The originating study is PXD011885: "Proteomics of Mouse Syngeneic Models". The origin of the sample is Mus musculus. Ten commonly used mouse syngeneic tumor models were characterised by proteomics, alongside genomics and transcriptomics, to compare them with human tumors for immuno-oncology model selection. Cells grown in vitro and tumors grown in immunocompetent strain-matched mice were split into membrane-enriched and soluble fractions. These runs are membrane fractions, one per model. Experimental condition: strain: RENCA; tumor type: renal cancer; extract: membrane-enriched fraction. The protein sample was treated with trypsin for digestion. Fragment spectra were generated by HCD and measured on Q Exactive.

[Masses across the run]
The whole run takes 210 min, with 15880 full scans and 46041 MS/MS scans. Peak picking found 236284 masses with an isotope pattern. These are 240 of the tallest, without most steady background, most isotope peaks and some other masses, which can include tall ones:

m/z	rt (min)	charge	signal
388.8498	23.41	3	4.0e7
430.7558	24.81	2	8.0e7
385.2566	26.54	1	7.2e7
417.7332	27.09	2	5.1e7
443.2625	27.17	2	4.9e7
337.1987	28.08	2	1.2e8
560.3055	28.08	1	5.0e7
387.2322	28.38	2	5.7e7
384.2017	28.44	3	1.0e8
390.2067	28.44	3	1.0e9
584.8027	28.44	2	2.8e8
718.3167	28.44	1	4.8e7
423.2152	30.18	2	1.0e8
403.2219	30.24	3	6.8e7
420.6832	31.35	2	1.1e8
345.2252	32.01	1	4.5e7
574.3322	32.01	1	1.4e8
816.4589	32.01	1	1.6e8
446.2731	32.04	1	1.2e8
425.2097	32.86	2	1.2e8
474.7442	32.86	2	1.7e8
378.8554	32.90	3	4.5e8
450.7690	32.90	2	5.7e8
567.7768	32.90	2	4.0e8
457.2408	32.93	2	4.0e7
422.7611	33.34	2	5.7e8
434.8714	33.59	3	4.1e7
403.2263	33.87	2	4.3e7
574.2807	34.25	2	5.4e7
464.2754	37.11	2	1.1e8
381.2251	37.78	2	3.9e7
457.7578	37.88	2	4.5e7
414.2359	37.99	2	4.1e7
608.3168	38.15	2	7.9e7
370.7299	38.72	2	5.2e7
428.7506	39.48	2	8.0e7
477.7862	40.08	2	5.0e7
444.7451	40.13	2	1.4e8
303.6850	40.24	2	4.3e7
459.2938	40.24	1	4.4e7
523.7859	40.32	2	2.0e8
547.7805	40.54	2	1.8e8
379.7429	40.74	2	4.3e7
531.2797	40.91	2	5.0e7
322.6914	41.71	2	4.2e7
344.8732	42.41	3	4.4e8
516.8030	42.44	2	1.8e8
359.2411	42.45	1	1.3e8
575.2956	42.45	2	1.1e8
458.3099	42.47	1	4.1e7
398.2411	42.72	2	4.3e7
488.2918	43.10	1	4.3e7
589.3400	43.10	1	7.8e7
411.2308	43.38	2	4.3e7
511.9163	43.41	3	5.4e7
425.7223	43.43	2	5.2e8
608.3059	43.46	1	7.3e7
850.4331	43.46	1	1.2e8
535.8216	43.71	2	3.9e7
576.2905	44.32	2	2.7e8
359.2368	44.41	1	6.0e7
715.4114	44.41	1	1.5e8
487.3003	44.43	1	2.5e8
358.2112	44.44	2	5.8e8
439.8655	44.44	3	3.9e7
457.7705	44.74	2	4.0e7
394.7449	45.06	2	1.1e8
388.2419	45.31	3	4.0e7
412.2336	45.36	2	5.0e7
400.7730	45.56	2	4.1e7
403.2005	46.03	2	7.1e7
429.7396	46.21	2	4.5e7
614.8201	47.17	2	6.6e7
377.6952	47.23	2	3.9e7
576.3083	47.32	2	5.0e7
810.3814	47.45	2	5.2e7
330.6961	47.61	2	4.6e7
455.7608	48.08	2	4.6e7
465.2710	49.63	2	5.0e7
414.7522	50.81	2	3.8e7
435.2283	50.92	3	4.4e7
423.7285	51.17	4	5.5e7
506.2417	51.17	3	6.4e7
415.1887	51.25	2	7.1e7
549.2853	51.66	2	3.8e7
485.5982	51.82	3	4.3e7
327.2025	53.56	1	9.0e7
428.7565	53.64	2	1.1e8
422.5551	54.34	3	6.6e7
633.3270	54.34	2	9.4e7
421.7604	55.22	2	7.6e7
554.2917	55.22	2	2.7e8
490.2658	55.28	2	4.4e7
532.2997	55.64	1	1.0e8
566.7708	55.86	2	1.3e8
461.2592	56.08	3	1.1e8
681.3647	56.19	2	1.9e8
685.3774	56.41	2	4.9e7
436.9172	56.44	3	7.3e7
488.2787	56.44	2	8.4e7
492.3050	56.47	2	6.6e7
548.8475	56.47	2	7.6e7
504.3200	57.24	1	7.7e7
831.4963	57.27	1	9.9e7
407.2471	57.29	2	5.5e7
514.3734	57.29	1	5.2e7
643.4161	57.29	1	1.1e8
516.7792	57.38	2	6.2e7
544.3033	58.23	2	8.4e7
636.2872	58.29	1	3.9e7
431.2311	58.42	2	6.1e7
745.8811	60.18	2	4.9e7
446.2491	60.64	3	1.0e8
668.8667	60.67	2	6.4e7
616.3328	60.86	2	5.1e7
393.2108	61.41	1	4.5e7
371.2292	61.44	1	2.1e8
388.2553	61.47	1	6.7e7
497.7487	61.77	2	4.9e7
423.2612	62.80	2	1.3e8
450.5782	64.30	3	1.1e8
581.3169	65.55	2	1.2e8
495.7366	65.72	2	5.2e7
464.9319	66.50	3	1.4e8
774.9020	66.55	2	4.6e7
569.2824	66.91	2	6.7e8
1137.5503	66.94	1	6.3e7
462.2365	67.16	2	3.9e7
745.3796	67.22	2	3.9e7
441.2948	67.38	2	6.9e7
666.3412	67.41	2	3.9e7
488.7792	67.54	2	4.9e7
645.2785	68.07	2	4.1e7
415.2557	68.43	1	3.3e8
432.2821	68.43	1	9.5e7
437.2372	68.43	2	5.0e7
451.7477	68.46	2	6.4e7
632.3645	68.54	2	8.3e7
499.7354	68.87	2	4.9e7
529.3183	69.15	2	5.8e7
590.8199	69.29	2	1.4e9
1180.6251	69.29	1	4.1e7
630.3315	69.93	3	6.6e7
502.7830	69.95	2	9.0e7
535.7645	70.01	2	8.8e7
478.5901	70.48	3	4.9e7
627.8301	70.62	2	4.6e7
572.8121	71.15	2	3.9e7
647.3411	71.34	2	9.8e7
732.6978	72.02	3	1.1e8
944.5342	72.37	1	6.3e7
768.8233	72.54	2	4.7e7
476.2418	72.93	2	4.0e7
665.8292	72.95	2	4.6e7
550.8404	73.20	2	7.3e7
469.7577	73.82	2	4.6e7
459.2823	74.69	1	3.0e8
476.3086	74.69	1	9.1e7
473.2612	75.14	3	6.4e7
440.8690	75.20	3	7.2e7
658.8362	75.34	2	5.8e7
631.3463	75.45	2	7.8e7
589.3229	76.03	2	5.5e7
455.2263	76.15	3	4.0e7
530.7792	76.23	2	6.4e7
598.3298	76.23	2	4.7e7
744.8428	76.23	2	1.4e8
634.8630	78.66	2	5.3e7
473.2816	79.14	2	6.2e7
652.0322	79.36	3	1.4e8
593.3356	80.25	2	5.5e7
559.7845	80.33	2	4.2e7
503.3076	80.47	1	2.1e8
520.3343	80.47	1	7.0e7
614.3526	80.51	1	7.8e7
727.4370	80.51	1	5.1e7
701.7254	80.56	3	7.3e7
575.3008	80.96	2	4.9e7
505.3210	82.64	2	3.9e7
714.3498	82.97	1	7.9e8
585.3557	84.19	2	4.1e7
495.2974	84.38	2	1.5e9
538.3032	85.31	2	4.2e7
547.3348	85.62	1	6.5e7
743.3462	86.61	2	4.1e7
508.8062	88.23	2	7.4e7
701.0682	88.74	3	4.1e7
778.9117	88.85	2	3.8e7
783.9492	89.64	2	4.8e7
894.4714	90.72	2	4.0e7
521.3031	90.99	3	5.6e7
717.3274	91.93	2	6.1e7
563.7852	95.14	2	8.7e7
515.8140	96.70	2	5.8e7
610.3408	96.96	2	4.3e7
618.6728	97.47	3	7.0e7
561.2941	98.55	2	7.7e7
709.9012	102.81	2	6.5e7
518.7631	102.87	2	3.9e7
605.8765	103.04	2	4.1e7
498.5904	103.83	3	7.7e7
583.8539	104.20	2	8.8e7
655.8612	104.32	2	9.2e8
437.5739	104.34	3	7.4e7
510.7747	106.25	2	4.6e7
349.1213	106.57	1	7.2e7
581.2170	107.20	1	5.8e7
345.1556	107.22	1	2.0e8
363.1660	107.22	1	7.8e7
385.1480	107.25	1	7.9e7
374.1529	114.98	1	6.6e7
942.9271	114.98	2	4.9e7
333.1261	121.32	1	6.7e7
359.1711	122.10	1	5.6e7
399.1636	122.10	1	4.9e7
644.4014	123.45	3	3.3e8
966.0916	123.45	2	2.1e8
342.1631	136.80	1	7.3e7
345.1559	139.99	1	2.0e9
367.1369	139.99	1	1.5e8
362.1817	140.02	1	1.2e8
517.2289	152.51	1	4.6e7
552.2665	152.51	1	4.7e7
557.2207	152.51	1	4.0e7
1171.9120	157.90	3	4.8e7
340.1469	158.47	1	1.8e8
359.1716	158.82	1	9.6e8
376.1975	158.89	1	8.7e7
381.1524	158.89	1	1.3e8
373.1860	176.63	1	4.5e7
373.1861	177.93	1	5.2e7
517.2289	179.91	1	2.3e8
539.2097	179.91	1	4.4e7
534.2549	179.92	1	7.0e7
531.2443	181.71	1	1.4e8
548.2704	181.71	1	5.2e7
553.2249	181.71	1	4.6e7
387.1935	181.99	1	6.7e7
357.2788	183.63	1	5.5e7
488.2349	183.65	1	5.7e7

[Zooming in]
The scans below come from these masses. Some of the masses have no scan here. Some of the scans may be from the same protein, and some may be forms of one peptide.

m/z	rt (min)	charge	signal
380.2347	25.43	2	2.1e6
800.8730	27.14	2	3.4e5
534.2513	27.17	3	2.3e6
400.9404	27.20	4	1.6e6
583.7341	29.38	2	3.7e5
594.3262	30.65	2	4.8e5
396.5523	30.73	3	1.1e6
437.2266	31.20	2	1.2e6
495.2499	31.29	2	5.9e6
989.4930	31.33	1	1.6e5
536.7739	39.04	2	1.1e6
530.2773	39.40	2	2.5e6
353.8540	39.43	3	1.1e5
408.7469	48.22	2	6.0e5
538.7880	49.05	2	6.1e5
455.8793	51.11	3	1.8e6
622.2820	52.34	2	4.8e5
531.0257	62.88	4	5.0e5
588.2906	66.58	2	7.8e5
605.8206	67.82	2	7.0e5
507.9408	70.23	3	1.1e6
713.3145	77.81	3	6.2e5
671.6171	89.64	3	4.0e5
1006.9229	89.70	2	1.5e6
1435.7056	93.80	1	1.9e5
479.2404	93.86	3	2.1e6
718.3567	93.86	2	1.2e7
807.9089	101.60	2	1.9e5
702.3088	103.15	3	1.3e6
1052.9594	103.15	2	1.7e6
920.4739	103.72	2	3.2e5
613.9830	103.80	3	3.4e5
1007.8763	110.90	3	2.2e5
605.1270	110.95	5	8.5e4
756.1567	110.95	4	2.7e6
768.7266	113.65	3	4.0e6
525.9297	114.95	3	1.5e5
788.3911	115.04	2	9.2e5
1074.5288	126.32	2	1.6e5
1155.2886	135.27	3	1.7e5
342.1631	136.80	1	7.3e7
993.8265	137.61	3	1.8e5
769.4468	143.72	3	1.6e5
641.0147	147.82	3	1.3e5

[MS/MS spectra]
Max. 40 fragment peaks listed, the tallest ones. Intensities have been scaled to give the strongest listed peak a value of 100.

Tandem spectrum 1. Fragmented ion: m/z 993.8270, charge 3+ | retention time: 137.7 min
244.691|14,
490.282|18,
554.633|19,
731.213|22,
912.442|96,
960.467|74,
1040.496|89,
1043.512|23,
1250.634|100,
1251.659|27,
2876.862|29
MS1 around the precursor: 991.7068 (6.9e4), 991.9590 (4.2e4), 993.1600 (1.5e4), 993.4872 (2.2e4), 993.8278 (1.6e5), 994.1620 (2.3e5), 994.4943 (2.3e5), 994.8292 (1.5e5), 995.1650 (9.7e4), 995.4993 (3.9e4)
Best hit: LTEDLFNQVPGIQC[+57.0215]NPLQGAMYAFPR
Confidence: low
Source protein: Alanine aminotransferase 2 (Gpt2, Q8BGT5), if the peptide is right
Peak assignments: [(490.28, "y4+"), (912.44, "y8+"), (960.47, "y17++"), (1040.50, "y9+"), (1043.51, "b9-NH3+"), (1250.63, "y11+")]

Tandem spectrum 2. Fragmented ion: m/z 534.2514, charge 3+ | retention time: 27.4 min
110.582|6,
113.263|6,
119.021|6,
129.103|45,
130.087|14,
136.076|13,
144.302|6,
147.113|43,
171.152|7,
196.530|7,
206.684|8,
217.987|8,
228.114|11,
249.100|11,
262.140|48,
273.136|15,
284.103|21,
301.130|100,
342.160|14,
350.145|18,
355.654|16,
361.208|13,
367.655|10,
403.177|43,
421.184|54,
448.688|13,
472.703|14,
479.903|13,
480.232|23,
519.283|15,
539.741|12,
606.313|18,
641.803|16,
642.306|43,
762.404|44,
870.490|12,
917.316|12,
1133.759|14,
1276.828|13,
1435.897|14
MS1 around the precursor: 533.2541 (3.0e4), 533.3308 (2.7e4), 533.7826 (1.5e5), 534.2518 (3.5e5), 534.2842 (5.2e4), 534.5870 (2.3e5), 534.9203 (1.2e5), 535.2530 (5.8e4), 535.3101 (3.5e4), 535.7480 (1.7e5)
Best hit: YHQSGHEGVSSAVDK
Confidence: high
Source protein: CD151 antigen (Cd151, O35566)
Peak assignments: [(129.10, "y1-H2O+"), (130.09, "y1-NH3+"), (136.08, "imm. Y"), (147.11, "y1+"), (262.14, "y2+"), (273.14, "a2+"), (301.13, "b2+"), (355.65, "b6++"), (361.21, "y3+"), (448.69, "b8++"), (519.28, "y5+"), (606.31, "y6+"), (641.80, "y13-H2O++"), (642.31, "y13-NH3++"), (762.40, "y8+")]

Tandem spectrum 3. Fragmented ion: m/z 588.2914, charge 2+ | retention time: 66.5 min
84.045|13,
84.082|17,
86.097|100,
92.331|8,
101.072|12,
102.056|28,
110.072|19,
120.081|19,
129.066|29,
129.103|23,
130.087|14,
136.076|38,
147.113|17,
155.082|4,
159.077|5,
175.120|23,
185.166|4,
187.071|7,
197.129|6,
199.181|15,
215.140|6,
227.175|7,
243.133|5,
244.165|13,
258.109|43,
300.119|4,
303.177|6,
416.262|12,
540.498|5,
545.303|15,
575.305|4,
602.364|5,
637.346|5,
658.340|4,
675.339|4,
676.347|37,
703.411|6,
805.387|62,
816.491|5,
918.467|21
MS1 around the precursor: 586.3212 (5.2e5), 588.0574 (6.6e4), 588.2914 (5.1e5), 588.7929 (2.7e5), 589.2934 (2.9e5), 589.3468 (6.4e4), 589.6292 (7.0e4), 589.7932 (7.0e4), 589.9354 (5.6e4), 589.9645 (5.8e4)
Best hit: AGEIEMELQR
Confidence: high
Source protein: Alanine aminotransferase 2 (Gpt2, Q8BGT5)
Peak assignments: [(84.05, "imm. E-H2O"), (86.10, "imm. L/I"), (101.07, "a2+"), (102.06, "imm. E"), (129.07, "b2+"), (159.08, "GE-CO internal"), (175.12, "y1+"), (187.07, "GE internal"), (215.14, "EI-CO internal"), (243.13, "EI internal"), (258.11, "b3+"), (303.18, "y2+"), (416.26, "y3+"), (545.30, "y4+"), (658.34, "y5-H2O+"), (676.35, "y5+"), (805.39, "y6+"), (918.47, "y7+")]

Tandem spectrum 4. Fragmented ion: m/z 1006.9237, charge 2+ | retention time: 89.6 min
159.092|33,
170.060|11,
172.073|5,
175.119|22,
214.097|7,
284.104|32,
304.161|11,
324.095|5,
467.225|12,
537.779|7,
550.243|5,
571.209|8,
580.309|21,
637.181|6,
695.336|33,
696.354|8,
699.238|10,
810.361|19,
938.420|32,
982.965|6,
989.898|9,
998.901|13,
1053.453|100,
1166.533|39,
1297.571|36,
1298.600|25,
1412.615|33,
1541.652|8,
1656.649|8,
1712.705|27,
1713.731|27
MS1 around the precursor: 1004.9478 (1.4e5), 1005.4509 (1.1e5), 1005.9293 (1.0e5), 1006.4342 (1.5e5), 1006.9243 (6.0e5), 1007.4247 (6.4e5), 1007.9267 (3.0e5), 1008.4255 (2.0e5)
Best hit: WNGNEDMIDQDDLYER
Confidence: high
Source protein: Prenylcysteine oxidase 1 (Pcyox1, Q9CQF9)
Peak assignments: [(159.09, "imm. W"), (172.07, "NG internal"), (175.12, "y1+"), (284.10, "b2-NH3+"), (304.16, "y2+"), (467.23, "y3+"), (580.31, "y4+"), (695.34, "y5+"), (699.24, "b6-NH3+"), (810.36, "y6+"), (938.42, "y7+"), (1053.45, "y8+"), (1166.53, "y9+"), (1297.57, "y10+"), (1541.65, "y12+"), (1712.71, "y14+")]

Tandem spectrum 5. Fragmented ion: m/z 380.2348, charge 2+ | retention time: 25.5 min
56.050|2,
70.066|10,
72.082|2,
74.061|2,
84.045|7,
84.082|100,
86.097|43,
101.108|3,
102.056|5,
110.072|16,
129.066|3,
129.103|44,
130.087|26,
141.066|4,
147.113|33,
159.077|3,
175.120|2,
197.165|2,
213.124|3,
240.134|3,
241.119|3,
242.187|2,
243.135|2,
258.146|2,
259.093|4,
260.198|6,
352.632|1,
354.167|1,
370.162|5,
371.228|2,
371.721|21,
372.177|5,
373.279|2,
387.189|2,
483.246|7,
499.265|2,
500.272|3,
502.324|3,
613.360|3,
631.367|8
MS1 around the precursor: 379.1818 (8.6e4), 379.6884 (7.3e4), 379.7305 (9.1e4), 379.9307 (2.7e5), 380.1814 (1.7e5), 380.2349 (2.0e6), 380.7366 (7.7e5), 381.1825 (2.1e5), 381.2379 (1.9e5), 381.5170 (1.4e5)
Best hit: unidentified

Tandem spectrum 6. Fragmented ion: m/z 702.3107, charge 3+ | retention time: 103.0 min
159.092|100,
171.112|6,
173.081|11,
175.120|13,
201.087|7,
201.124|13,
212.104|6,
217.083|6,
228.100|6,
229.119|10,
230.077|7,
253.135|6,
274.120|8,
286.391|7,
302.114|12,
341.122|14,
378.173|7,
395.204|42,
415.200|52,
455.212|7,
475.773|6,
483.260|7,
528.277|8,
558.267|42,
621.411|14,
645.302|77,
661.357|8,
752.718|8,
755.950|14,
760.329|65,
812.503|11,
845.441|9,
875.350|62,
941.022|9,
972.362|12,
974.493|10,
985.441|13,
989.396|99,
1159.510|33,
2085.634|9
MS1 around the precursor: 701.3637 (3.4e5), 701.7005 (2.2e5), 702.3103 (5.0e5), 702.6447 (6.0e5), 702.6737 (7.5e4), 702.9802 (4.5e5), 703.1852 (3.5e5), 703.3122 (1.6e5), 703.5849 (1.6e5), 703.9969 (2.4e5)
Best hit: LDWLGNC[+57.0215]SGLNDDSYGYR
Confidence: high
Source protein: Sodium/potassium-transporting ATPase subunit beta-1 (Atp1b1, P14094)
Peak assignments: [(159.09, "imm. W"), (171.11, "LG internal"), (175.12, "y1+"), (201.12, "a2+"), (229.12, "b2+"), (230.08, "ND internal"), (274.12, "DW-CO internal"), (302.11, "DW internal"), (378.17, "y3-NH3+"), (395.20, "y3+"), (415.20, "b3+"), (528.28, "b4+"), (558.27, "y4+"), (645.30, "y5+"), (760.33, "y6+"), (875.35, "y7+"), (972.36, "y8-NH3+"), (989.40, "y8+"), (1159.51, "y10+")]

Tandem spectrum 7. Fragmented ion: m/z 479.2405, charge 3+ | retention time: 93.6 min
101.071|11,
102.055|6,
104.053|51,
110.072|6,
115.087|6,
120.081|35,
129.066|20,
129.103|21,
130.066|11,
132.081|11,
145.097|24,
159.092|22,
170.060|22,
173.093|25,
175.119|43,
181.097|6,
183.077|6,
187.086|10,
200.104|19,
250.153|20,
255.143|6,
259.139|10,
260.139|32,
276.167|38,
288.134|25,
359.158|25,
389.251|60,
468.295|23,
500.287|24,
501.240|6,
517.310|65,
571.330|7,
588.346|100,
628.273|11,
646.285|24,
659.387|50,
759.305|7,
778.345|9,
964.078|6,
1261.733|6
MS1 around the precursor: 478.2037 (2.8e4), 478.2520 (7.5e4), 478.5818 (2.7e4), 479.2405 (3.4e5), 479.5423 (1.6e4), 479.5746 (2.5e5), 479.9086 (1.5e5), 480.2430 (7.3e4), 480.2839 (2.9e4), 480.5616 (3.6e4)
Best hit: TWTAADMAAQITR
Confidence: high
Source protein: H-2 class I histocompatibility antigen, D-B alpha chain (H2-D1, P01899) (or a close relative)
Peak assignments: [(101.07, "imm. Q"), (104.05, "imm. M"), (145.10, "TA-CO internal"), (159.09, "imm. W"), (173.09, "TA internal"), (175.12, "y1+"), (200.10, "AQ internal"), (250.15, "y4-H2O++"), (259.14, "y2-NH3+"), (260.14, "a2+"), (276.17, "y2+"), (288.13, "b2+"), (359.16, "TAAD internal"), (389.25, "y3+"), (500.29, "y4-NH3+"), (517.31, "y4+"), (588.35, "y5+"), (628.27, "b6-H2O+"), (646.29, "b6+"), (659.39, "y6+")]

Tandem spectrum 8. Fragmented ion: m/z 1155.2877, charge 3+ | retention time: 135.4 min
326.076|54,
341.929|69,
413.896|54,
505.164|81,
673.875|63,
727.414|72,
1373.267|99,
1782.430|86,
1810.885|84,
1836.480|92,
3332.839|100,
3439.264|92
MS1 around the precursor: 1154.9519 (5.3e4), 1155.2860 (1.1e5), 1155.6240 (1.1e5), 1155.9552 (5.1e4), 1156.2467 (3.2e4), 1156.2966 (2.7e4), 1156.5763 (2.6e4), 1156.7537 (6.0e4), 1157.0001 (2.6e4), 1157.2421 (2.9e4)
Best hit: C[+57.0215]TNEVNASILQSQQEIIENLKPLLPAGIQNK at M+1
Confidence: low
Source protein: Mitofusin-1 (Mfn1, Q811U4), if the peptide is right
Peak assignments: [(505.16, "b4+"), (727.41, "y7+"), (1373.27, "y25++")]

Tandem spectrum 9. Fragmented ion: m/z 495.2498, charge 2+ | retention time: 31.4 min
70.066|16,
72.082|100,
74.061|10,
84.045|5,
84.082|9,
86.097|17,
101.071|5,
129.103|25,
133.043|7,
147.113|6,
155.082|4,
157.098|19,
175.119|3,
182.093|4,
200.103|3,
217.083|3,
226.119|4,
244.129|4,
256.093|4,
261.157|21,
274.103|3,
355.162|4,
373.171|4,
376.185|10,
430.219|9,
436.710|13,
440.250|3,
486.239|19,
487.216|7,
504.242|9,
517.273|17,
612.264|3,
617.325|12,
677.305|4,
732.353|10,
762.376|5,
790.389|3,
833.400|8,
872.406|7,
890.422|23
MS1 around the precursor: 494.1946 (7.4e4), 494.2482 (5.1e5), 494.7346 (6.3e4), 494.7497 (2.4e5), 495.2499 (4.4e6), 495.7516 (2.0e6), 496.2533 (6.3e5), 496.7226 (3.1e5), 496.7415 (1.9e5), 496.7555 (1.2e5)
Best hit: VGTDIQDNK
Confidence: high
Source protein: Farnesyl pyrophosphate synthase (Fdps, Q920E5)
Peak assignments: [(72.08, "imm. V"), (74.06, "imm. T"), (84.05, "imm. Q-NH3"), (84.08, "imm. K-NH3"), (86.10, "imm. L/I"), (101.07, "imm. Q"), (129.10, "a2+"), (147.11, "y1+"), (157.10, "b2+"), (217.08, "TD internal"), (244.13, "y2-NH3+"), (256.09, "GTD-H2O internal"), (261.16, "y2+"), (274.10, "GTD internal"), (355.16, "b4-H2O+"), (373.17, "b4+"), (376.19, "y3+"), (436.71, "y8-H2O++"), (486.24, "prec-H2O++"), (487.22, "y4-NH3+"), (504.24, "y4+"), (617.33, "y5+"), (732.35, "y6+"), (833.40, "y7+"), (872.41, "y8-H2O+"), (890.42, "y8+")]

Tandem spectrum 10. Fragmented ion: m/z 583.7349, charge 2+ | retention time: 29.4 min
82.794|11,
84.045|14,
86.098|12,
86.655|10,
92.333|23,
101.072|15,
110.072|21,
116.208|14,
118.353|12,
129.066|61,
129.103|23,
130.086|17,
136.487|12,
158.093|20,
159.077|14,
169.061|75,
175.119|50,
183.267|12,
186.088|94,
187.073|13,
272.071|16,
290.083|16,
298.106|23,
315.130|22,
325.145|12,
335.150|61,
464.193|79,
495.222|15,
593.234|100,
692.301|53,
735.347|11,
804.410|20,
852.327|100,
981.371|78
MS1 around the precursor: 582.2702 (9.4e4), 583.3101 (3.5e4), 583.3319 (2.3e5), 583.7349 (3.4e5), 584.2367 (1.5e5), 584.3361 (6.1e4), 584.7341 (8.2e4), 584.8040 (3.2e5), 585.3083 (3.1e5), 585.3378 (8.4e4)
Best hit: GQEC[+57.0215]VEEC[+57.0215]R
Confidence: high
Source protein: Receptor tyrosine-protein kinase erbB-2 (Erbb2, P70424)
Peak assignments: [(84.05, "imm. E-H2O"), (101.07, "imm. Q"), (158.09, "a2+"), (169.06, "b2-NH3+"), (175.12, "y1+"), (186.09, "b2+"), (272.07, "EC[+57.0215]-H2O internal"), (290.08, "EC[+57.0215] internal"), (298.11, "b3-NH3+"), (315.13, "b3+"), (335.15, "y2+"), (464.19, "y3+"), (593.23, "y4+"), (692.30, "y5+"), (852.33, "y6+"), (981.37, "y7+")]

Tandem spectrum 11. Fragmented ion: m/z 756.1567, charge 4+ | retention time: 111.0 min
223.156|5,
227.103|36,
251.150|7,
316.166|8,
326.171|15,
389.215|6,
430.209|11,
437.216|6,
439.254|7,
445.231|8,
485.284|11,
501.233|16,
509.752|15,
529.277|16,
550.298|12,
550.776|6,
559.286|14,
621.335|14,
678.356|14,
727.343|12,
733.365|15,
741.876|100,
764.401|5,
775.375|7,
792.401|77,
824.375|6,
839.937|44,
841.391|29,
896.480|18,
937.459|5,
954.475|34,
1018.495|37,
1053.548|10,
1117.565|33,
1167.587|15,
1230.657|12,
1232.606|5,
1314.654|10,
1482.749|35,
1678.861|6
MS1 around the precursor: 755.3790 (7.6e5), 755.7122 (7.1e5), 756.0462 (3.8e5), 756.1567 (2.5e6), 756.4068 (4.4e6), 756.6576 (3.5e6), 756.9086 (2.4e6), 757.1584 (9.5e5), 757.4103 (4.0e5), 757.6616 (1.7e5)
Best hit: HIADLAGNPEVILPVPAFNVINGGSHAGNK
Confidence: high
Source protein: Alpha-enolase (Eno1, P17182)
Peak assignments: [(223.16, "a2+"), (227.10, "PE internal"), (251.15, "b2+"), (316.17, "PAF internal"), (326.17, "PEV internal"), (389.22, "y4+"), (430.21, "PAFN internal"), (437.22, "b4+"), (439.25, "PEVI internal"), (445.23, "b9++"), (501.23, "b10-NH3++"), (509.75, "b10++"), (529.28, "PAFNV internal"), (550.30, "b5+"), (550.78, "b11-NH3++"), (559.29, "b11++"), (621.34, "b6+"), (678.36, "b7+"), (727.34, "y8+"), (733.37, "y15-NH3++"), (741.88, "y15++"), (764.40, "a8+"), (775.38, "b8-NH3+"), (792.40, "b8+"), (839.94, "y17++"), (841.39, "y9+"), (896.48, "y18++"), (954.48, "y10+"), (1018.50, "b10+"), (1053.55, "y11+"), (1117.57, "b11+"), (1167.59, "y12+"), (1230.66, "b12+"), (1314.65, "y13+"), (1482.75, "y15+"), (1678.86, "y17+")]

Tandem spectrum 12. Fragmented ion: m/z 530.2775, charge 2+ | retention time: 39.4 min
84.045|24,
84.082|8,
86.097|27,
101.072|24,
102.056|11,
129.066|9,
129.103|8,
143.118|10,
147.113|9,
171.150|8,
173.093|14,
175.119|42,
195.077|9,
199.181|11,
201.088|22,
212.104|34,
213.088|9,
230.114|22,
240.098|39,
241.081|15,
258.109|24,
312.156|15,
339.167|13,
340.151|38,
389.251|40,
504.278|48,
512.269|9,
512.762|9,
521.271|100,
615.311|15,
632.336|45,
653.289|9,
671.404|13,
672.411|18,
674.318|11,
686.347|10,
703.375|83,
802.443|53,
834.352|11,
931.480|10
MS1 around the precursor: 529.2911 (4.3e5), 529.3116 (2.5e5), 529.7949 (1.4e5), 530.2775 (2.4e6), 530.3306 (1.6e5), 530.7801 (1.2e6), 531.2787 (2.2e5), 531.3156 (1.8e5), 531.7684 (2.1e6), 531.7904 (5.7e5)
Best hit: QEVAQDTLR
Confidence: high
Source protein: Torsin-1A-interacting protein 2 (Tor1aip2, Q8BYU6)
Peak assignments: [(84.05, "imm. E-H2O"), (86.10, "imm. L/I"), (101.07, "a1+"), (102.06, "imm. E"), (175.12, "y1+"), (230.11, "a2+"), (240.10, "b2-H2O+"), (241.08, "b2-NH3+"), (258.11, "b2+"), (339.17, "b3-H2O+"), (340.15, "b3-NH3+"), (389.25, "y3+"), (504.28, "y4+"), (521.27, "prec-H2O++"), (615.31, "y5-NH3+"), (632.34, "y5+"), (653.29, "b6-H2O+"), (686.35, "y6-NH3+"), (703.38, "y6+"), (802.44, "y7+"), (931.48, "y8+")]

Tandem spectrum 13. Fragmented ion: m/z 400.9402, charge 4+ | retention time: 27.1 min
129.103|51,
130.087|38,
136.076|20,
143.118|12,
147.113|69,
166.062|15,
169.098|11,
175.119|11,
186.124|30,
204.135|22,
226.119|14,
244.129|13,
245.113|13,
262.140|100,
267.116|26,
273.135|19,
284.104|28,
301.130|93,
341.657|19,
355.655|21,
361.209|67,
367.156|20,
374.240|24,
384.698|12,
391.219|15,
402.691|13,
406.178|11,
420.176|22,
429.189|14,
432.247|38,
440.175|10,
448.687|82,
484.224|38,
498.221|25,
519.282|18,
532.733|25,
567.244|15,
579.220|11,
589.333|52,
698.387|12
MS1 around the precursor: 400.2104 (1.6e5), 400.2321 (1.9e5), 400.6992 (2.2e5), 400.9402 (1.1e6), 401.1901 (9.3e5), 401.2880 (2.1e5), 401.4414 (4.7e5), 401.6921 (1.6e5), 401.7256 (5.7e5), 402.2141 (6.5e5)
The same neutral mass as scan 2, in a different charge state and at about the same time. Shared peaks include scan 2's b2+, b6++, b8++, y1+, y2+, y3+ and y5+.
Best hit: YHQSGHEGVSSAVDK
Confidence: high
Source protein: CD151 antigen (Cd151, O35566)
Peak assignments: [(129.10, "y1-H2O+"), (130.09, "y1-NH3+"), (136.08, "imm. Y"), (147.11, "y1+"), (244.13, "y2-H2O+"), (245.11, "y2-NH3+"), (262.14, "y2+"), (273.14, "a2+"), (301.13, "b2+"), (355.66, "b6++"), (361.21, "y3+"), (420.18, "b7++"), (429.19, "b3+"), (432.25, "y4+"), (440.18, "b8-NH3++"), (448.69, "b8++"), (498.22, "b9++"), (519.28, "y5+"), (532.73, "b10-H2O++")]

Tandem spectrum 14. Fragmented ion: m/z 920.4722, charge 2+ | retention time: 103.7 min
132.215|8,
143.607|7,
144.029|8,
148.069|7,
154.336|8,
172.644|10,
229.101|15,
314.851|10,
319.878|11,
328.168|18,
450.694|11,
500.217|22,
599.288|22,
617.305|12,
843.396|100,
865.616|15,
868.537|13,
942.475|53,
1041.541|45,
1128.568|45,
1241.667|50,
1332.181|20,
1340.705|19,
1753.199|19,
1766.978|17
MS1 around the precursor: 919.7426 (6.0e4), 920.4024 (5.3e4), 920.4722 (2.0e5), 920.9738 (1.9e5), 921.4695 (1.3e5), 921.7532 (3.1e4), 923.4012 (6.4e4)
Best hit: GDPMVVLSVVPGAAEDQR
Confidence: fairly high
Source protein: Thioredoxin domain-containing protein 15 (Txndc15, Q6P6J9)
Peak assignments: [(229.10, "PM internal"), (328.17, "PMV internal"), (500.22, "b5+"), (599.29, "b6+"), (843.40, "y8+"), (942.48, "y9+"), (1041.54, "y10+"), (1128.57, "y11+"), (1241.67, "y12+"), (1340.71, "y13+")]

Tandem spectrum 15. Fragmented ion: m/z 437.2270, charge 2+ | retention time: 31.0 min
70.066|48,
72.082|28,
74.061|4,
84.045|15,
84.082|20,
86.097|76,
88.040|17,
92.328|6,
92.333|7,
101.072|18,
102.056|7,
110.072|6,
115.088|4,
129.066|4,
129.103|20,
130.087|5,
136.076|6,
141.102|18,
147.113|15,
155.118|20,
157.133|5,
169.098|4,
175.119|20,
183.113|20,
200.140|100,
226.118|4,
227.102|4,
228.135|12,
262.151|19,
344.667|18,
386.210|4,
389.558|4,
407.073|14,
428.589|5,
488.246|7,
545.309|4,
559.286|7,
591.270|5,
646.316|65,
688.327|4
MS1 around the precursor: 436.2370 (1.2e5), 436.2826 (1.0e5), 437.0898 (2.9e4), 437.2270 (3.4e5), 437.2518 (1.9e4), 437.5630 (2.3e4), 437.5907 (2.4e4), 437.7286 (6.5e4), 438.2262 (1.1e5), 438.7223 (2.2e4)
Best hit: NISAPESR
Confidence: high
Source protein: Large ribosomal subunit protein mL44 (Mrpl44, Q9CY73)
Peak assignments: [(70.07, "imm. P"), (84.05, "imm. E-H2O"), (86.10, "imm. L/I"), (102.06, "imm. E"), (141.10, "AP-CO internal"), (169.10, "AP internal"), (175.12, "y1+"), (200.14, "a2+"), (227.10, "PE internal"), (228.14, "b2+"), (262.15, "y2+"), (386.21, "b4+"), (488.25, "y4+"), (559.29, "y5+"), (646.32, "y6+")]

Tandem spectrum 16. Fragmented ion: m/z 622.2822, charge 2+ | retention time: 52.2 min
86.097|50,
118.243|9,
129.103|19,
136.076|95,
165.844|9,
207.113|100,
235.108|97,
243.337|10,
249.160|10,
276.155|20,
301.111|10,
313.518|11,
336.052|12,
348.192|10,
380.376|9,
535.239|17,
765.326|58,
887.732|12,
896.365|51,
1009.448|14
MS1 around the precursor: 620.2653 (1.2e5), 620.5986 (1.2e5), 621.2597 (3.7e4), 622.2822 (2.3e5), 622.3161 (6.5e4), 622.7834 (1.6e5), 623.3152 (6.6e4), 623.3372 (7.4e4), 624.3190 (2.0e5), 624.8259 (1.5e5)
Best hit: AYLMTEGSDEK
Confidence: high
Source protein: Mitofusin-1 (Mfn1, Q811U4)
Peak assignments: [(86.10, "imm. L/I"), (129.10, "y1-H2O+"), (136.08, "imm. Y"), (207.11, "a2+"), (235.11, "b2+"), (276.16, "y2+"), (348.19, "b3+"), (535.24, "y5+"), (765.33, "y7+"), (896.37, "y8+"), (1009.45, "y9+")]

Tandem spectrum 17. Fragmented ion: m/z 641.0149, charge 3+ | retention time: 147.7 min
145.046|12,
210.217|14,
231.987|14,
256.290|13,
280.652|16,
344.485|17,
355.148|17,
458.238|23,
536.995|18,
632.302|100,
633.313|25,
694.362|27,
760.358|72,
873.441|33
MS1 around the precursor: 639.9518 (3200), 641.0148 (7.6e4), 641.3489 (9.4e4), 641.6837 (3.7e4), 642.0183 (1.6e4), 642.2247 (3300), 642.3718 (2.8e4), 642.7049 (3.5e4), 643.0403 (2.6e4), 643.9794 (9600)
Best hit: QTFFAVIGALLQSSGPER
Confidence: fairly high
Source protein: Large ribosomal subunit protein mL44 (Mrpl44, Q9CY73)
Peak assignments: [(458.24, "y4+"), (632.30, "y6+"), (694.36, "b6+"), (760.36, "y7+"), (873.44, "y8+")]

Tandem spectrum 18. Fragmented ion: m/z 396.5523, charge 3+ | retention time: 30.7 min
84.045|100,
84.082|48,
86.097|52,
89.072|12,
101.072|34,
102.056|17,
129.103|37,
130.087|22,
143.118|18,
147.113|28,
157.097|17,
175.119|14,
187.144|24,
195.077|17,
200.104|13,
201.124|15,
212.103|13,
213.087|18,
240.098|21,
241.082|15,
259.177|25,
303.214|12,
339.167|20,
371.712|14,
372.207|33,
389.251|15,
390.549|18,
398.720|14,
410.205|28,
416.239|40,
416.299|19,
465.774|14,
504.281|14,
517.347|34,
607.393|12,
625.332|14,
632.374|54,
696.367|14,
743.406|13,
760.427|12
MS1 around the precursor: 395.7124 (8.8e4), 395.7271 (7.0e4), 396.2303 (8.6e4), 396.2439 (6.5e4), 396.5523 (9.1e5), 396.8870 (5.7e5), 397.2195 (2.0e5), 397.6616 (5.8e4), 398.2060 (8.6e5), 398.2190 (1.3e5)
Compared with scan 12, this peptide measures about 128.09 Da heavier. Shifted by that mass: that scan's y1+ to 303.21 (y2+ here), y3+ to 517.35 (y4+ here), y4+ to 632.37 (y5+ here), y5+ to 760.43 (y6+ here).
Best hit: QEVAQDTLRK
Confidence: high
Source protein: Torsin-1A-interacting protein 2 (Tor1aip2, Q8BYU6)
Peak assignments: [(84.05, "imm. E-H2O"), (84.08, "imm. K-NH3"), (86.10, "imm. L/I"), (101.07, "a1+"), (102.06, "imm. E"), (129.10, "y1-H2O+"), (130.09, "y1-NH3+"), (147.11, "y1+"), (200.10, "AQ internal"), (240.10, "b2-H2O+"), (241.08, "b2-NH3+"), (259.18, "y4++"), (303.21, "y2+"), (339.17, "b3-H2O+"), (371.71, "y6-H2O++"), (372.21, "y6-NH3++"), (390.55, "prec-H2O+++"), (410.21, "b4-H2O+"), (416.24, "y7++"), (416.30, "y3+"), (465.77, "y8++"), (517.35, "y4+"), (632.37, "y5+"), (743.41, "y6-NH3+"), (760.43, "y6+")]

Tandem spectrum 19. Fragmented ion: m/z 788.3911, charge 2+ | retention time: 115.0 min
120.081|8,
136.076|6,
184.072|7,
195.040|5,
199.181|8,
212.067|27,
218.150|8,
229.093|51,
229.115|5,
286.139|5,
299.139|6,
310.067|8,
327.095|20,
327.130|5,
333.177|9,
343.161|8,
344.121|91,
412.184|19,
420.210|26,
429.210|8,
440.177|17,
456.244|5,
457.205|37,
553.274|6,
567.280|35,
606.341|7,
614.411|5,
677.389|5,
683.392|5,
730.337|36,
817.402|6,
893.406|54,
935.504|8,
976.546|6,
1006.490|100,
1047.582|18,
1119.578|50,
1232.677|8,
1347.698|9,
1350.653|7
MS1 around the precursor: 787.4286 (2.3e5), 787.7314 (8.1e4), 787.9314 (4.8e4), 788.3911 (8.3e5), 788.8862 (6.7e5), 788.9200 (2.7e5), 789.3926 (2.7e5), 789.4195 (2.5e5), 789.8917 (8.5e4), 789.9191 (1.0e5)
Best hit: NNDLILYYFSDAK
Confidence: high
Source protein: Long-chain-fatty-acid--CoA ligase 5 (Acsl5, Q8JZR0)
Peak assignments: [(120.08, "imm. F"), (136.08, "imm. Y"), (212.07, "b2-NH3+"), (218.15, "y2+"), (229.09, "b2+"), (327.10, "b3-NH3+"), (333.18, "y3+"), (343.16, "NDL internal"), (344.12, "b3+"), (420.21, "y4+"), (429.21, "a4+"), (440.18, "b4-NH3+"), (456.24, "NDLI internal"), (457.21, "b4+"), (567.28, "y5+"), (730.34, "y6+"), (893.41, "y7+"), (1006.49, "y8+"), (1119.58, "y9+"), (1347.70, "y11+")]

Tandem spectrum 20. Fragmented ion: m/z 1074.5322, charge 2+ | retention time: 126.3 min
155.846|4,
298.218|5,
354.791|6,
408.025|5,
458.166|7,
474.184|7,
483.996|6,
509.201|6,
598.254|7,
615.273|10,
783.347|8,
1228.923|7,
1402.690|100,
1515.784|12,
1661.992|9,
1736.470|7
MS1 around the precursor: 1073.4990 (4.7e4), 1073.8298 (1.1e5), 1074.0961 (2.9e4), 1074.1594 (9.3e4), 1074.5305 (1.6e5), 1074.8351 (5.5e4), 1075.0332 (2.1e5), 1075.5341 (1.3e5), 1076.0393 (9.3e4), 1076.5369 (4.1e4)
Best hit: QSGSTTALPLYFVGLYC[+57.0215]DR
Confidence: low
Source protein: Large ribosomal subunit protein mL44 (Mrpl44, Q9CY73), if the peptide is right
Peak assignments: [(615.27, "b7-H2O+"), (783.35, "y6+"), (1402.69, "y11+"), (1515.78, "y12+")]

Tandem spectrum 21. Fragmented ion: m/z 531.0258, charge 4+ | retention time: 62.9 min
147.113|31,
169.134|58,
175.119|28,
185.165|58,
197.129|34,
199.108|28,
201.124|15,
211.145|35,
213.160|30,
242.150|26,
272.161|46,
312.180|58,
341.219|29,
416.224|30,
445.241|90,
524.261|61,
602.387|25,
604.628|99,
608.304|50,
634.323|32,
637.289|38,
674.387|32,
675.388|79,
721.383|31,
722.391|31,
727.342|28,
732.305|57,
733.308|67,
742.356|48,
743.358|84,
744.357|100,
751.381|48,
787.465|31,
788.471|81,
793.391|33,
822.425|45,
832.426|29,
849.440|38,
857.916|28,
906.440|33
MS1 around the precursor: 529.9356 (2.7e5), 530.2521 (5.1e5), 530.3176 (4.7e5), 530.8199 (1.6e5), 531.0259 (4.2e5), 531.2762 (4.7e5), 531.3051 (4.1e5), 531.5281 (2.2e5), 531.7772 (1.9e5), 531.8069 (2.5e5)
Best hit: LPVPEAGSHEEETELVKEK
Confidence: fairly high
Source protein: Torsin-1A-interacting protein 2 (Tor1aip2, Q8BYU6)
Peak assignments: [(147.11, "y1+"), (211.15, "b2+"), (604.63, "y16+++"), (793.39, "y14++"), (857.92, "y15++"), (906.44, "y16++")]

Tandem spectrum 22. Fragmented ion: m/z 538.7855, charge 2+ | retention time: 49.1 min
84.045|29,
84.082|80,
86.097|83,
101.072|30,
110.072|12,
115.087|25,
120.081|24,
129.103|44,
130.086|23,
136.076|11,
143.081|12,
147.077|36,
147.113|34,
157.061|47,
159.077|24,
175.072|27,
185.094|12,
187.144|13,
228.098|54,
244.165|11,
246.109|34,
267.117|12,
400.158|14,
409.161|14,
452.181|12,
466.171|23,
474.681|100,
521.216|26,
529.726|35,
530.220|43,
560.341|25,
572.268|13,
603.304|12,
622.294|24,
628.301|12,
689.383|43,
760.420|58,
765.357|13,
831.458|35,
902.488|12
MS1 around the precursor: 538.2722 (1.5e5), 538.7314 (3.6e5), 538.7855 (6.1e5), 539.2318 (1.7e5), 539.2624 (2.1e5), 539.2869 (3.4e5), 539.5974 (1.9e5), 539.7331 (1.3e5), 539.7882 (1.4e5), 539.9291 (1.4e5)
Best hit: SSAAAEASAALK
Confidence: high
Source protein: Alanine aminotransferase 2 (Gpt2, Q8BGT5)
Peak assignments: [(84.05, "imm. E-H2O"), (84.08, "imm. K-NH3"), (86.10, "imm. L/I"), (115.09, "AA-CO internal"), (129.10, "y1-H2O+"), (130.09, "y1-NH3+"), (143.08, "AA internal"), (147.08, "a2+"), (147.11, "y1+"), (157.06, "b2-H2O+"), (159.08, "SA internal"), (175.07, "b2+"), (228.10, "b3-H2O+"), (246.11, "b3+"), (560.34, "y6+"), (689.38, "y7+"), (760.42, "y8+"), (831.46, "y9+"), (902.49, "y10+")]

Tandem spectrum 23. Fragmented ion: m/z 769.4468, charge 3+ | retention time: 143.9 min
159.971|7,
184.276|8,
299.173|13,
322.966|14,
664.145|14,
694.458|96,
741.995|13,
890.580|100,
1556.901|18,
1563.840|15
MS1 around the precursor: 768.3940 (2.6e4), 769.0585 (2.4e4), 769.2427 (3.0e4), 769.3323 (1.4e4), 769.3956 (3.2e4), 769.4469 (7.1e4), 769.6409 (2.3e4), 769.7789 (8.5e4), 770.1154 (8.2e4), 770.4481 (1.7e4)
Best hit: NLAVEQLTLSAEFPVPLPVLR
Confidence: low
Source protein: Large ribosomal subunit protein mL44 (Mrpl44, Q9CY73), if the peptide is right
Peak assignments: [(299.17, "b3+"), (694.46, "y6+"), (890.58, "y8+")]

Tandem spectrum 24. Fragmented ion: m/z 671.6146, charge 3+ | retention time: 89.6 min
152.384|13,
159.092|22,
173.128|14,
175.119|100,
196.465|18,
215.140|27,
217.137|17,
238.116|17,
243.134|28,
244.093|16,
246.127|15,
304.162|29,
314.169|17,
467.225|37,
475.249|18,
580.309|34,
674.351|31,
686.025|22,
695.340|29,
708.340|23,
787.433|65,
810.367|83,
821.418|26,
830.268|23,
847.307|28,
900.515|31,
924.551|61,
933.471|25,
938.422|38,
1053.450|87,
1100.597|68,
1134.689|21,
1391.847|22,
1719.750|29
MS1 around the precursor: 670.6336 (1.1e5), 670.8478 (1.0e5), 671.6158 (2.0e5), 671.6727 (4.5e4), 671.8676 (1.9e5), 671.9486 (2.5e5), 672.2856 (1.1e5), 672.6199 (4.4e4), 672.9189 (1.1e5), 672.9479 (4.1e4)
The same neutral mass as scan 4, at another charge and at about the same time. Shared peaks include scan 4's y1+, y2+, y3+, y4+, y5+, y6+, y7+ and y8+.
Best hit: WNGNEDMIDQDDLYER
Confidence: high
Source protein: Prenylcysteine oxidase 1 (Pcyox1, Q9CQF9)
Peak assignments: [(159.09, "imm. W"), (175.12, "y1+"), (244.09, "NE internal"), (304.16, "y2+"), (467.23, "y3+"), (580.31, "y4+"), (695.34, "y5+"), (810.37, "y6+"), (847.31, "b7+"), (938.42, "y7+"), (1053.45, "y8+")]

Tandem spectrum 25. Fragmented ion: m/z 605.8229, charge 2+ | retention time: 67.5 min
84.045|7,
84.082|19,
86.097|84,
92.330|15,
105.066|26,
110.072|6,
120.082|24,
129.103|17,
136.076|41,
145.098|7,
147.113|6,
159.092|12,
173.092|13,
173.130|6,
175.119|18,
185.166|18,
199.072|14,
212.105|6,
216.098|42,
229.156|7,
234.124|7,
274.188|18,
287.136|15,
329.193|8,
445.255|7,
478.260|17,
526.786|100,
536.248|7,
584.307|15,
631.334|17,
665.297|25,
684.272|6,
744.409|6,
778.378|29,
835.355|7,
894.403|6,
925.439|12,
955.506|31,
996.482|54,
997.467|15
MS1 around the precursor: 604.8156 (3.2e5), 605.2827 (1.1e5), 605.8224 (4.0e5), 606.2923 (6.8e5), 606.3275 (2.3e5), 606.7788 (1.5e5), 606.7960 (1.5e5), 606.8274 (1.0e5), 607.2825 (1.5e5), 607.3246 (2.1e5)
Best hit: SAPPNLWAAQR
Confidence: high
Source protein: Bcl2-associated agonist of cell death (Bad, Q61337)
Peak assignments: [(84.05, "imm. Q-NH3"), (86.10, "imm. L/I"), (159.09, "imm. W"), (175.12, "y1+"), (445.26, "y4+"), (478.26, "y8++"), (526.79, "y9++"), (631.33, "y5+"), (744.41, "y6+"), (955.51, "y8+")]

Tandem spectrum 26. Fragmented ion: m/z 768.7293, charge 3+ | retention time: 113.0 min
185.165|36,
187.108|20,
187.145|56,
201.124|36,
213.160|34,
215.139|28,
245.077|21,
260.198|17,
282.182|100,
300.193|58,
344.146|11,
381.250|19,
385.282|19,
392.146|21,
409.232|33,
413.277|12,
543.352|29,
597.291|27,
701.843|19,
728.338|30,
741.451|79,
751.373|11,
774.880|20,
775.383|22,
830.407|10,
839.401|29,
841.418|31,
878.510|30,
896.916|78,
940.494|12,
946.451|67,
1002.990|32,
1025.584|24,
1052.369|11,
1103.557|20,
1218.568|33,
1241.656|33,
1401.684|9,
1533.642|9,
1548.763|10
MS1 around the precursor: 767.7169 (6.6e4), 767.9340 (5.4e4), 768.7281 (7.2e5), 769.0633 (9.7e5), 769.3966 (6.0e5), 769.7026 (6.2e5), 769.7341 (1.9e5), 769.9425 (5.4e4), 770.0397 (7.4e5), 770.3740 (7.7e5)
Best hit: LSVLVDEFC[+57.0215]SEFHPTPSVLK
Confidence: high
Source protein: Mitofusin-1 (Mfn1, Q811U4)
Peak assignments: [(185.17, "VL-CO internal"), (187.11, "SV internal"), (201.12, "b2+"), (213.16, "VL internal"), (215.14, "y4-NH3++"), (245.08, "DE internal"), (260.20, "y2+"), (282.18, "b3-H2O+"), (300.19, "b3+"), (344.15, "VDE internal"), (385.28, "a4+"), (392.15, "DEF internal"), (413.28, "b4+"), (543.35, "y5+"), (741.45, "y7+"), (774.88, "y13++"), (775.38, "y13++ isotope"), (839.40, "y14++"), (878.51, "y8+"), (896.92, "y15++"), (946.45, "y16++"), (1002.99, "y17++"), (1025.58, "y9+"), (1241.66, "y11+"), (1401.68, "y12+"), (1548.76, "y13+")]

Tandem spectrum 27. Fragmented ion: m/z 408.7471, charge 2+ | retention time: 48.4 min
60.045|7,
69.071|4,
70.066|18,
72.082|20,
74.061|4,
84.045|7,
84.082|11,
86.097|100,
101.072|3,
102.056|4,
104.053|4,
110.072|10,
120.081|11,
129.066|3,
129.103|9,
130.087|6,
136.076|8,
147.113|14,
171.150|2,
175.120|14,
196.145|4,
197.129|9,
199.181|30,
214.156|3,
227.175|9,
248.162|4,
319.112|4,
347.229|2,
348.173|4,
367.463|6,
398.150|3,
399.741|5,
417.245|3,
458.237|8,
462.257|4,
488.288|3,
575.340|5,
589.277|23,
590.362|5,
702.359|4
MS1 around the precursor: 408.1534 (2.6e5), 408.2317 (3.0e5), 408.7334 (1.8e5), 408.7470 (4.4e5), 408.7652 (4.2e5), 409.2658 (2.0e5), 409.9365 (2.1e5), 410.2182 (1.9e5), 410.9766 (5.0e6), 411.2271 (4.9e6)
Best hit: QILDTVK
Confidence: fairly high
Source protein: Mitofusin-1 (Mfn1, Q811U4)
Peak assignments: [(72.08, "imm. V"), (74.06, "imm. T"), (84.05, "imm. Q-NH3"), (84.08, "imm. K-NH3"), (86.10, "imm. L/I"), (101.07, "a1+"), (129.10, "y1-H2O+"), (130.09, "y1-NH3+"), (147.11, "y1+"), (199.18, "IL-CO internal"), (214.16, "a2+"), (227.18, "IL internal"), (347.23, "y3+"), (399.74, "prec-H2O++"), (462.26, "y4+"), (575.34, "y5+")]

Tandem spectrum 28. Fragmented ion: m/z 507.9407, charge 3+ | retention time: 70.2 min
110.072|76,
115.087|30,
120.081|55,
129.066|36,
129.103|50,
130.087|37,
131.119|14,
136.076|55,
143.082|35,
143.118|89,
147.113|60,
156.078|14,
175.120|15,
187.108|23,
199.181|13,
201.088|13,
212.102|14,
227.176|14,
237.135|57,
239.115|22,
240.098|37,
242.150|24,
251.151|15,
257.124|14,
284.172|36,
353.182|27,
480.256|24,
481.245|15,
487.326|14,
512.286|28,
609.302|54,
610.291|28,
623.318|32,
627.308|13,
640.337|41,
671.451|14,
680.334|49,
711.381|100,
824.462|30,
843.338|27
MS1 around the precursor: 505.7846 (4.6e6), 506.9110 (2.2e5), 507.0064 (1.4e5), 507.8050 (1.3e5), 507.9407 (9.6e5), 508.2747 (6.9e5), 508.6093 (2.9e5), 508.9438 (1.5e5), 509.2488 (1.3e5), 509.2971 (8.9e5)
Best hit: QQLQEALAQDLHK
Confidence: high
Source protein: Aldehyde dehydrogenase family 3 member B1 (Aldh3b1, Q80VQ0)
Peak assignments: [(110.07, "imm. H"), (129.10, "y1-H2O+"), (130.09, "y1-NH3+"), (147.11, "y1+"), (201.09, "EA internal"), (239.12, "b2-H2O+"), (240.10, "b2-NH3+"), (242.15, "QL internal"), (251.15, "LH internal"), (257.12, "b2+"), (284.17, "y2+"), (353.18, "b3-NH3+"), (480.26, "b4-H2O+"), (481.25, "b4-NH3+"), (512.29, "y4+"), (609.30, "b5-H2O+"), (610.29, "b5-NH3+"), (623.32, "y5-NH3+"), (627.31, "b5+"), (640.34, "y5+"), (680.33, "b6-H2O+"), (711.38, "y6+"), (824.46, "y7+")]

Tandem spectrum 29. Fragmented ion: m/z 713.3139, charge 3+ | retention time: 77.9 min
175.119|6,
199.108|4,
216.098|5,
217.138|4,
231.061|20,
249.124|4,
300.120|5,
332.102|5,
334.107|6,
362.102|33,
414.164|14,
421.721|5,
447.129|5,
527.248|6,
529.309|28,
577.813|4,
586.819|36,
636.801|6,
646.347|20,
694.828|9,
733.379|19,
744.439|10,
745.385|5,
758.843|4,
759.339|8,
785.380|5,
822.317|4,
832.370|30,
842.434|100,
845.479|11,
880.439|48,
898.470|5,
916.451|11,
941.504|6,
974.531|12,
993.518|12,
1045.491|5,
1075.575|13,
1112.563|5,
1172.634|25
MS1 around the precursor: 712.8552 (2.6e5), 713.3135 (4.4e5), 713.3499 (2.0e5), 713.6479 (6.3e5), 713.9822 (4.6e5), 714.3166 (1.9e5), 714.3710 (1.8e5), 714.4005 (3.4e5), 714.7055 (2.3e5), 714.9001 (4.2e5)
Best hit: DDMIFEDC[+57.0215]GNVPSEPKER
Confidence: high
Source protein: Sodium/potassium-transporting ATPase subunit beta-1 (Atp1b1, P14094)
Peak assignments: [(175.12, "y1+"), (231.06, "b2+"), (332.10, "C[+57.0215]GN internal"), (334.11, "a3+"), (362.10, "b3+"), (421.72, "y7++"), (447.13, "DC[+57.0215]GN internal"), (529.31, "y4+"), (636.80, "y11++"), (745.39, "y6+"), (758.84, "y13++"), (832.37, "y14++"), (842.43, "y7+"), (941.50, "y8+"), (1112.56, "y10+")]

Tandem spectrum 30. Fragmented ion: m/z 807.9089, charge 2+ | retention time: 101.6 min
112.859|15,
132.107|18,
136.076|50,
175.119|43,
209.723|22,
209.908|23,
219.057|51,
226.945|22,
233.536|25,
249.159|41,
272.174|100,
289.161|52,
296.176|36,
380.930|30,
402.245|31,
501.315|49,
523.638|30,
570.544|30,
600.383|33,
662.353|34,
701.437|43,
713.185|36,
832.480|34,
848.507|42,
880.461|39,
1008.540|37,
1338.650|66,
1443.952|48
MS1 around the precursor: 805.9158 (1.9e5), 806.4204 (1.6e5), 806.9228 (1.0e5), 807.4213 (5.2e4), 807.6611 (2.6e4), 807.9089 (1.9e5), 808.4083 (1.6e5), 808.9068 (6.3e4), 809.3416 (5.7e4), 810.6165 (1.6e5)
Best hit: YLDQSC[+57.0215]FTVVLGGR
Confidence: fairly high
Source protein: Aldehyde dehydrogenase family 3 member B1 (Aldh3b1, Q80VQ0)
Peak assignments: [(136.08, "imm. Y"), (175.12, "y1+"), (249.16, "a2+"), (289.16, "y3+"), (402.25, "y4+"), (501.32, "y5+"), (600.38, "y6+"), (701.44, "y7+"), (848.51, "y8+"), (1008.54, "y9+"), (1338.65, "y12+")]

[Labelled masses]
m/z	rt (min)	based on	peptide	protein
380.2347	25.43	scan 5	not assigned	-
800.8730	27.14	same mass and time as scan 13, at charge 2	YHQSGHEGVSSAVDK	Cd151
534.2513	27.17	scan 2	YHQSGHEGVSSAVDK	Cd151
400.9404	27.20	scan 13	YHQSGHEGVSSAVDK	Cd151
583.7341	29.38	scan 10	GQEC[+57.0215]VEEC[+57.0215]R	Erbb2
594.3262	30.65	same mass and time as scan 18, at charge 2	QEVAQDTLRK	Tor1aip2
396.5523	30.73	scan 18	QEVAQDTLRK	Tor1aip2
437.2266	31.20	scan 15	NISAPESR	Mrpl44
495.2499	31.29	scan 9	VGTDIQDNK	Fdps
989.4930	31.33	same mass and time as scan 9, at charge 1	VGTDIQDNK	Fdps
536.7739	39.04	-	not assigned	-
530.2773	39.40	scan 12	QEVAQDTLR	Tor1aip2
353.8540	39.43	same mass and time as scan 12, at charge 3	QEVAQDTLR	Tor1aip2
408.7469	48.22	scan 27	QILDTVK	Mfn1
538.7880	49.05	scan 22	SSAAAEASAALK	Gpt2
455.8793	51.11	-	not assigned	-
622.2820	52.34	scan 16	AYLMTEGSDEK	Mfn1
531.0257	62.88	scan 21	LPVPEAGSHEEETELVKEK	Tor1aip2
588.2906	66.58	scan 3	AGEIEMELQR	Gpt2
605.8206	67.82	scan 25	SAPPNLWAAQR	Bad
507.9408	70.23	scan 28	QQLQEALAQDLHK	Aldh3b1
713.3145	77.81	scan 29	DDMIFEDC[+57.0215]GNVPSEPKER	Atp1b1
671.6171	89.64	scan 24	WNGNEDMIDQDDLYER	Pcyox1
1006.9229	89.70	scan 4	WNGNEDMIDQDDLYER	Pcyox1
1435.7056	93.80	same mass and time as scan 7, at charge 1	TWTAADMAAQITR	H2-D1 (or a close relative)
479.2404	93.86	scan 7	TWTAADMAAQITR	H2-D1 (or a close relative)
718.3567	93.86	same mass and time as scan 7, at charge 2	TWTAADMAAQITR	H2-D1 (or a close relative)
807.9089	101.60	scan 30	YLDQSC[+57.0215]FTVVLGGR	Aldh3b1
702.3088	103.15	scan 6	LDWLGNC[+57.0215]SGLNDDSYGYR	Atp1b1
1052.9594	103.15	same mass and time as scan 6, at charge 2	LDWLGNC[+57.0215]SGLNDDSYGYR	Atp1b1
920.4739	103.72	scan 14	GDPMVVLSVVPGAAEDQR	Txndc15
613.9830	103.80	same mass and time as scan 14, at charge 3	GDPMVVLSVVPGAAEDQR	Txndc15
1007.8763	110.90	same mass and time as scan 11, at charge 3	HIADLAGNPEVILPVPAFNVINGGSHAGNK	Eno1
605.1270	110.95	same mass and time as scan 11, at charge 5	HIADLAGNPEVILPVPAFNVINGGSHAGNK	Eno1
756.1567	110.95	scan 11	HIADLAGNPEVILPVPAFNVINGGSHAGNK	Eno1
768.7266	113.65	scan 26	LSVLVDEFC[+57.0215]SEFHPTPSVLK	Mfn1
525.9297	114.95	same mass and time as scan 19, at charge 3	NNDLILYYFSDAK	Acsl5
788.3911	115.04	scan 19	NNDLILYYFSDAK	Acsl5
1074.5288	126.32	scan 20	QSGSTTALPLYFVGLYC[+57.0215]DR (uncertain)	Mrpl44, if the peptide is right
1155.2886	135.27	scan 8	C[+57.0215]TNEVNASILQSQQEIIENLKPLLPAGIQNK at M+1 (uncertain)	Mfn1, if the peptide is right
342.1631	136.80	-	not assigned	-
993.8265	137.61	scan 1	LTEDLFNQVPGIQC[+57.0215]NPLQGAMYAFPR (uncertain)	Gpt2, if the peptide is right
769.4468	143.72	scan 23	NLAVEQLTLSAEFPVPLPVLR (uncertain)	Mrpl44, if the peptide is right
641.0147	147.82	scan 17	QTFFAVIGALLQSSGPER	Mrpl44

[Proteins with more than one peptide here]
- Scans 3 and 22: 2 peptides of Alanine aminotransferase 2 (Gpt2, Q8BGT5). These scans cover residues 25-36 and 72-81 of its 522 residues. Scan 1 may belong here too.
- Scans 6 and 29: 2 peptides of Sodium/potassium-transporting ATPase subunit beta-1 (Atp1b1, P14094). These scans cover residues 119-136 and 153-170 of its 304 residues.
- Scans 12, 18 and 21: 3 peptides of Torsin-1A-interacting protein 2 (Tor1aip2, Q8BYU6). These scans cover residues 213-241 of its 502 residues.
- Scans 15 and 17: 2 peptides of Large ribosomal subunit protein mL44 (Mrpl44, Q9CY73). These scans cover residues 193-210 and 249-256 of its 333 residues. Scans 20 and 23 may belong here too.
- Scans 16, 26 and 27: 3 peptides of Mitofusin-1 (Mfn1, Q811U4). These scans cover residues 123-133, 346-352 and 420-439 of its 741 residues. Scan 8 may belong here too.
- Scans 28 and 30: 2 peptides of Aldehyde dehydrogenase family 3 member B1 (Aldh3b1, Q80VQ0). These scans cover residues 42-54 and 157-170 of its 468 residues.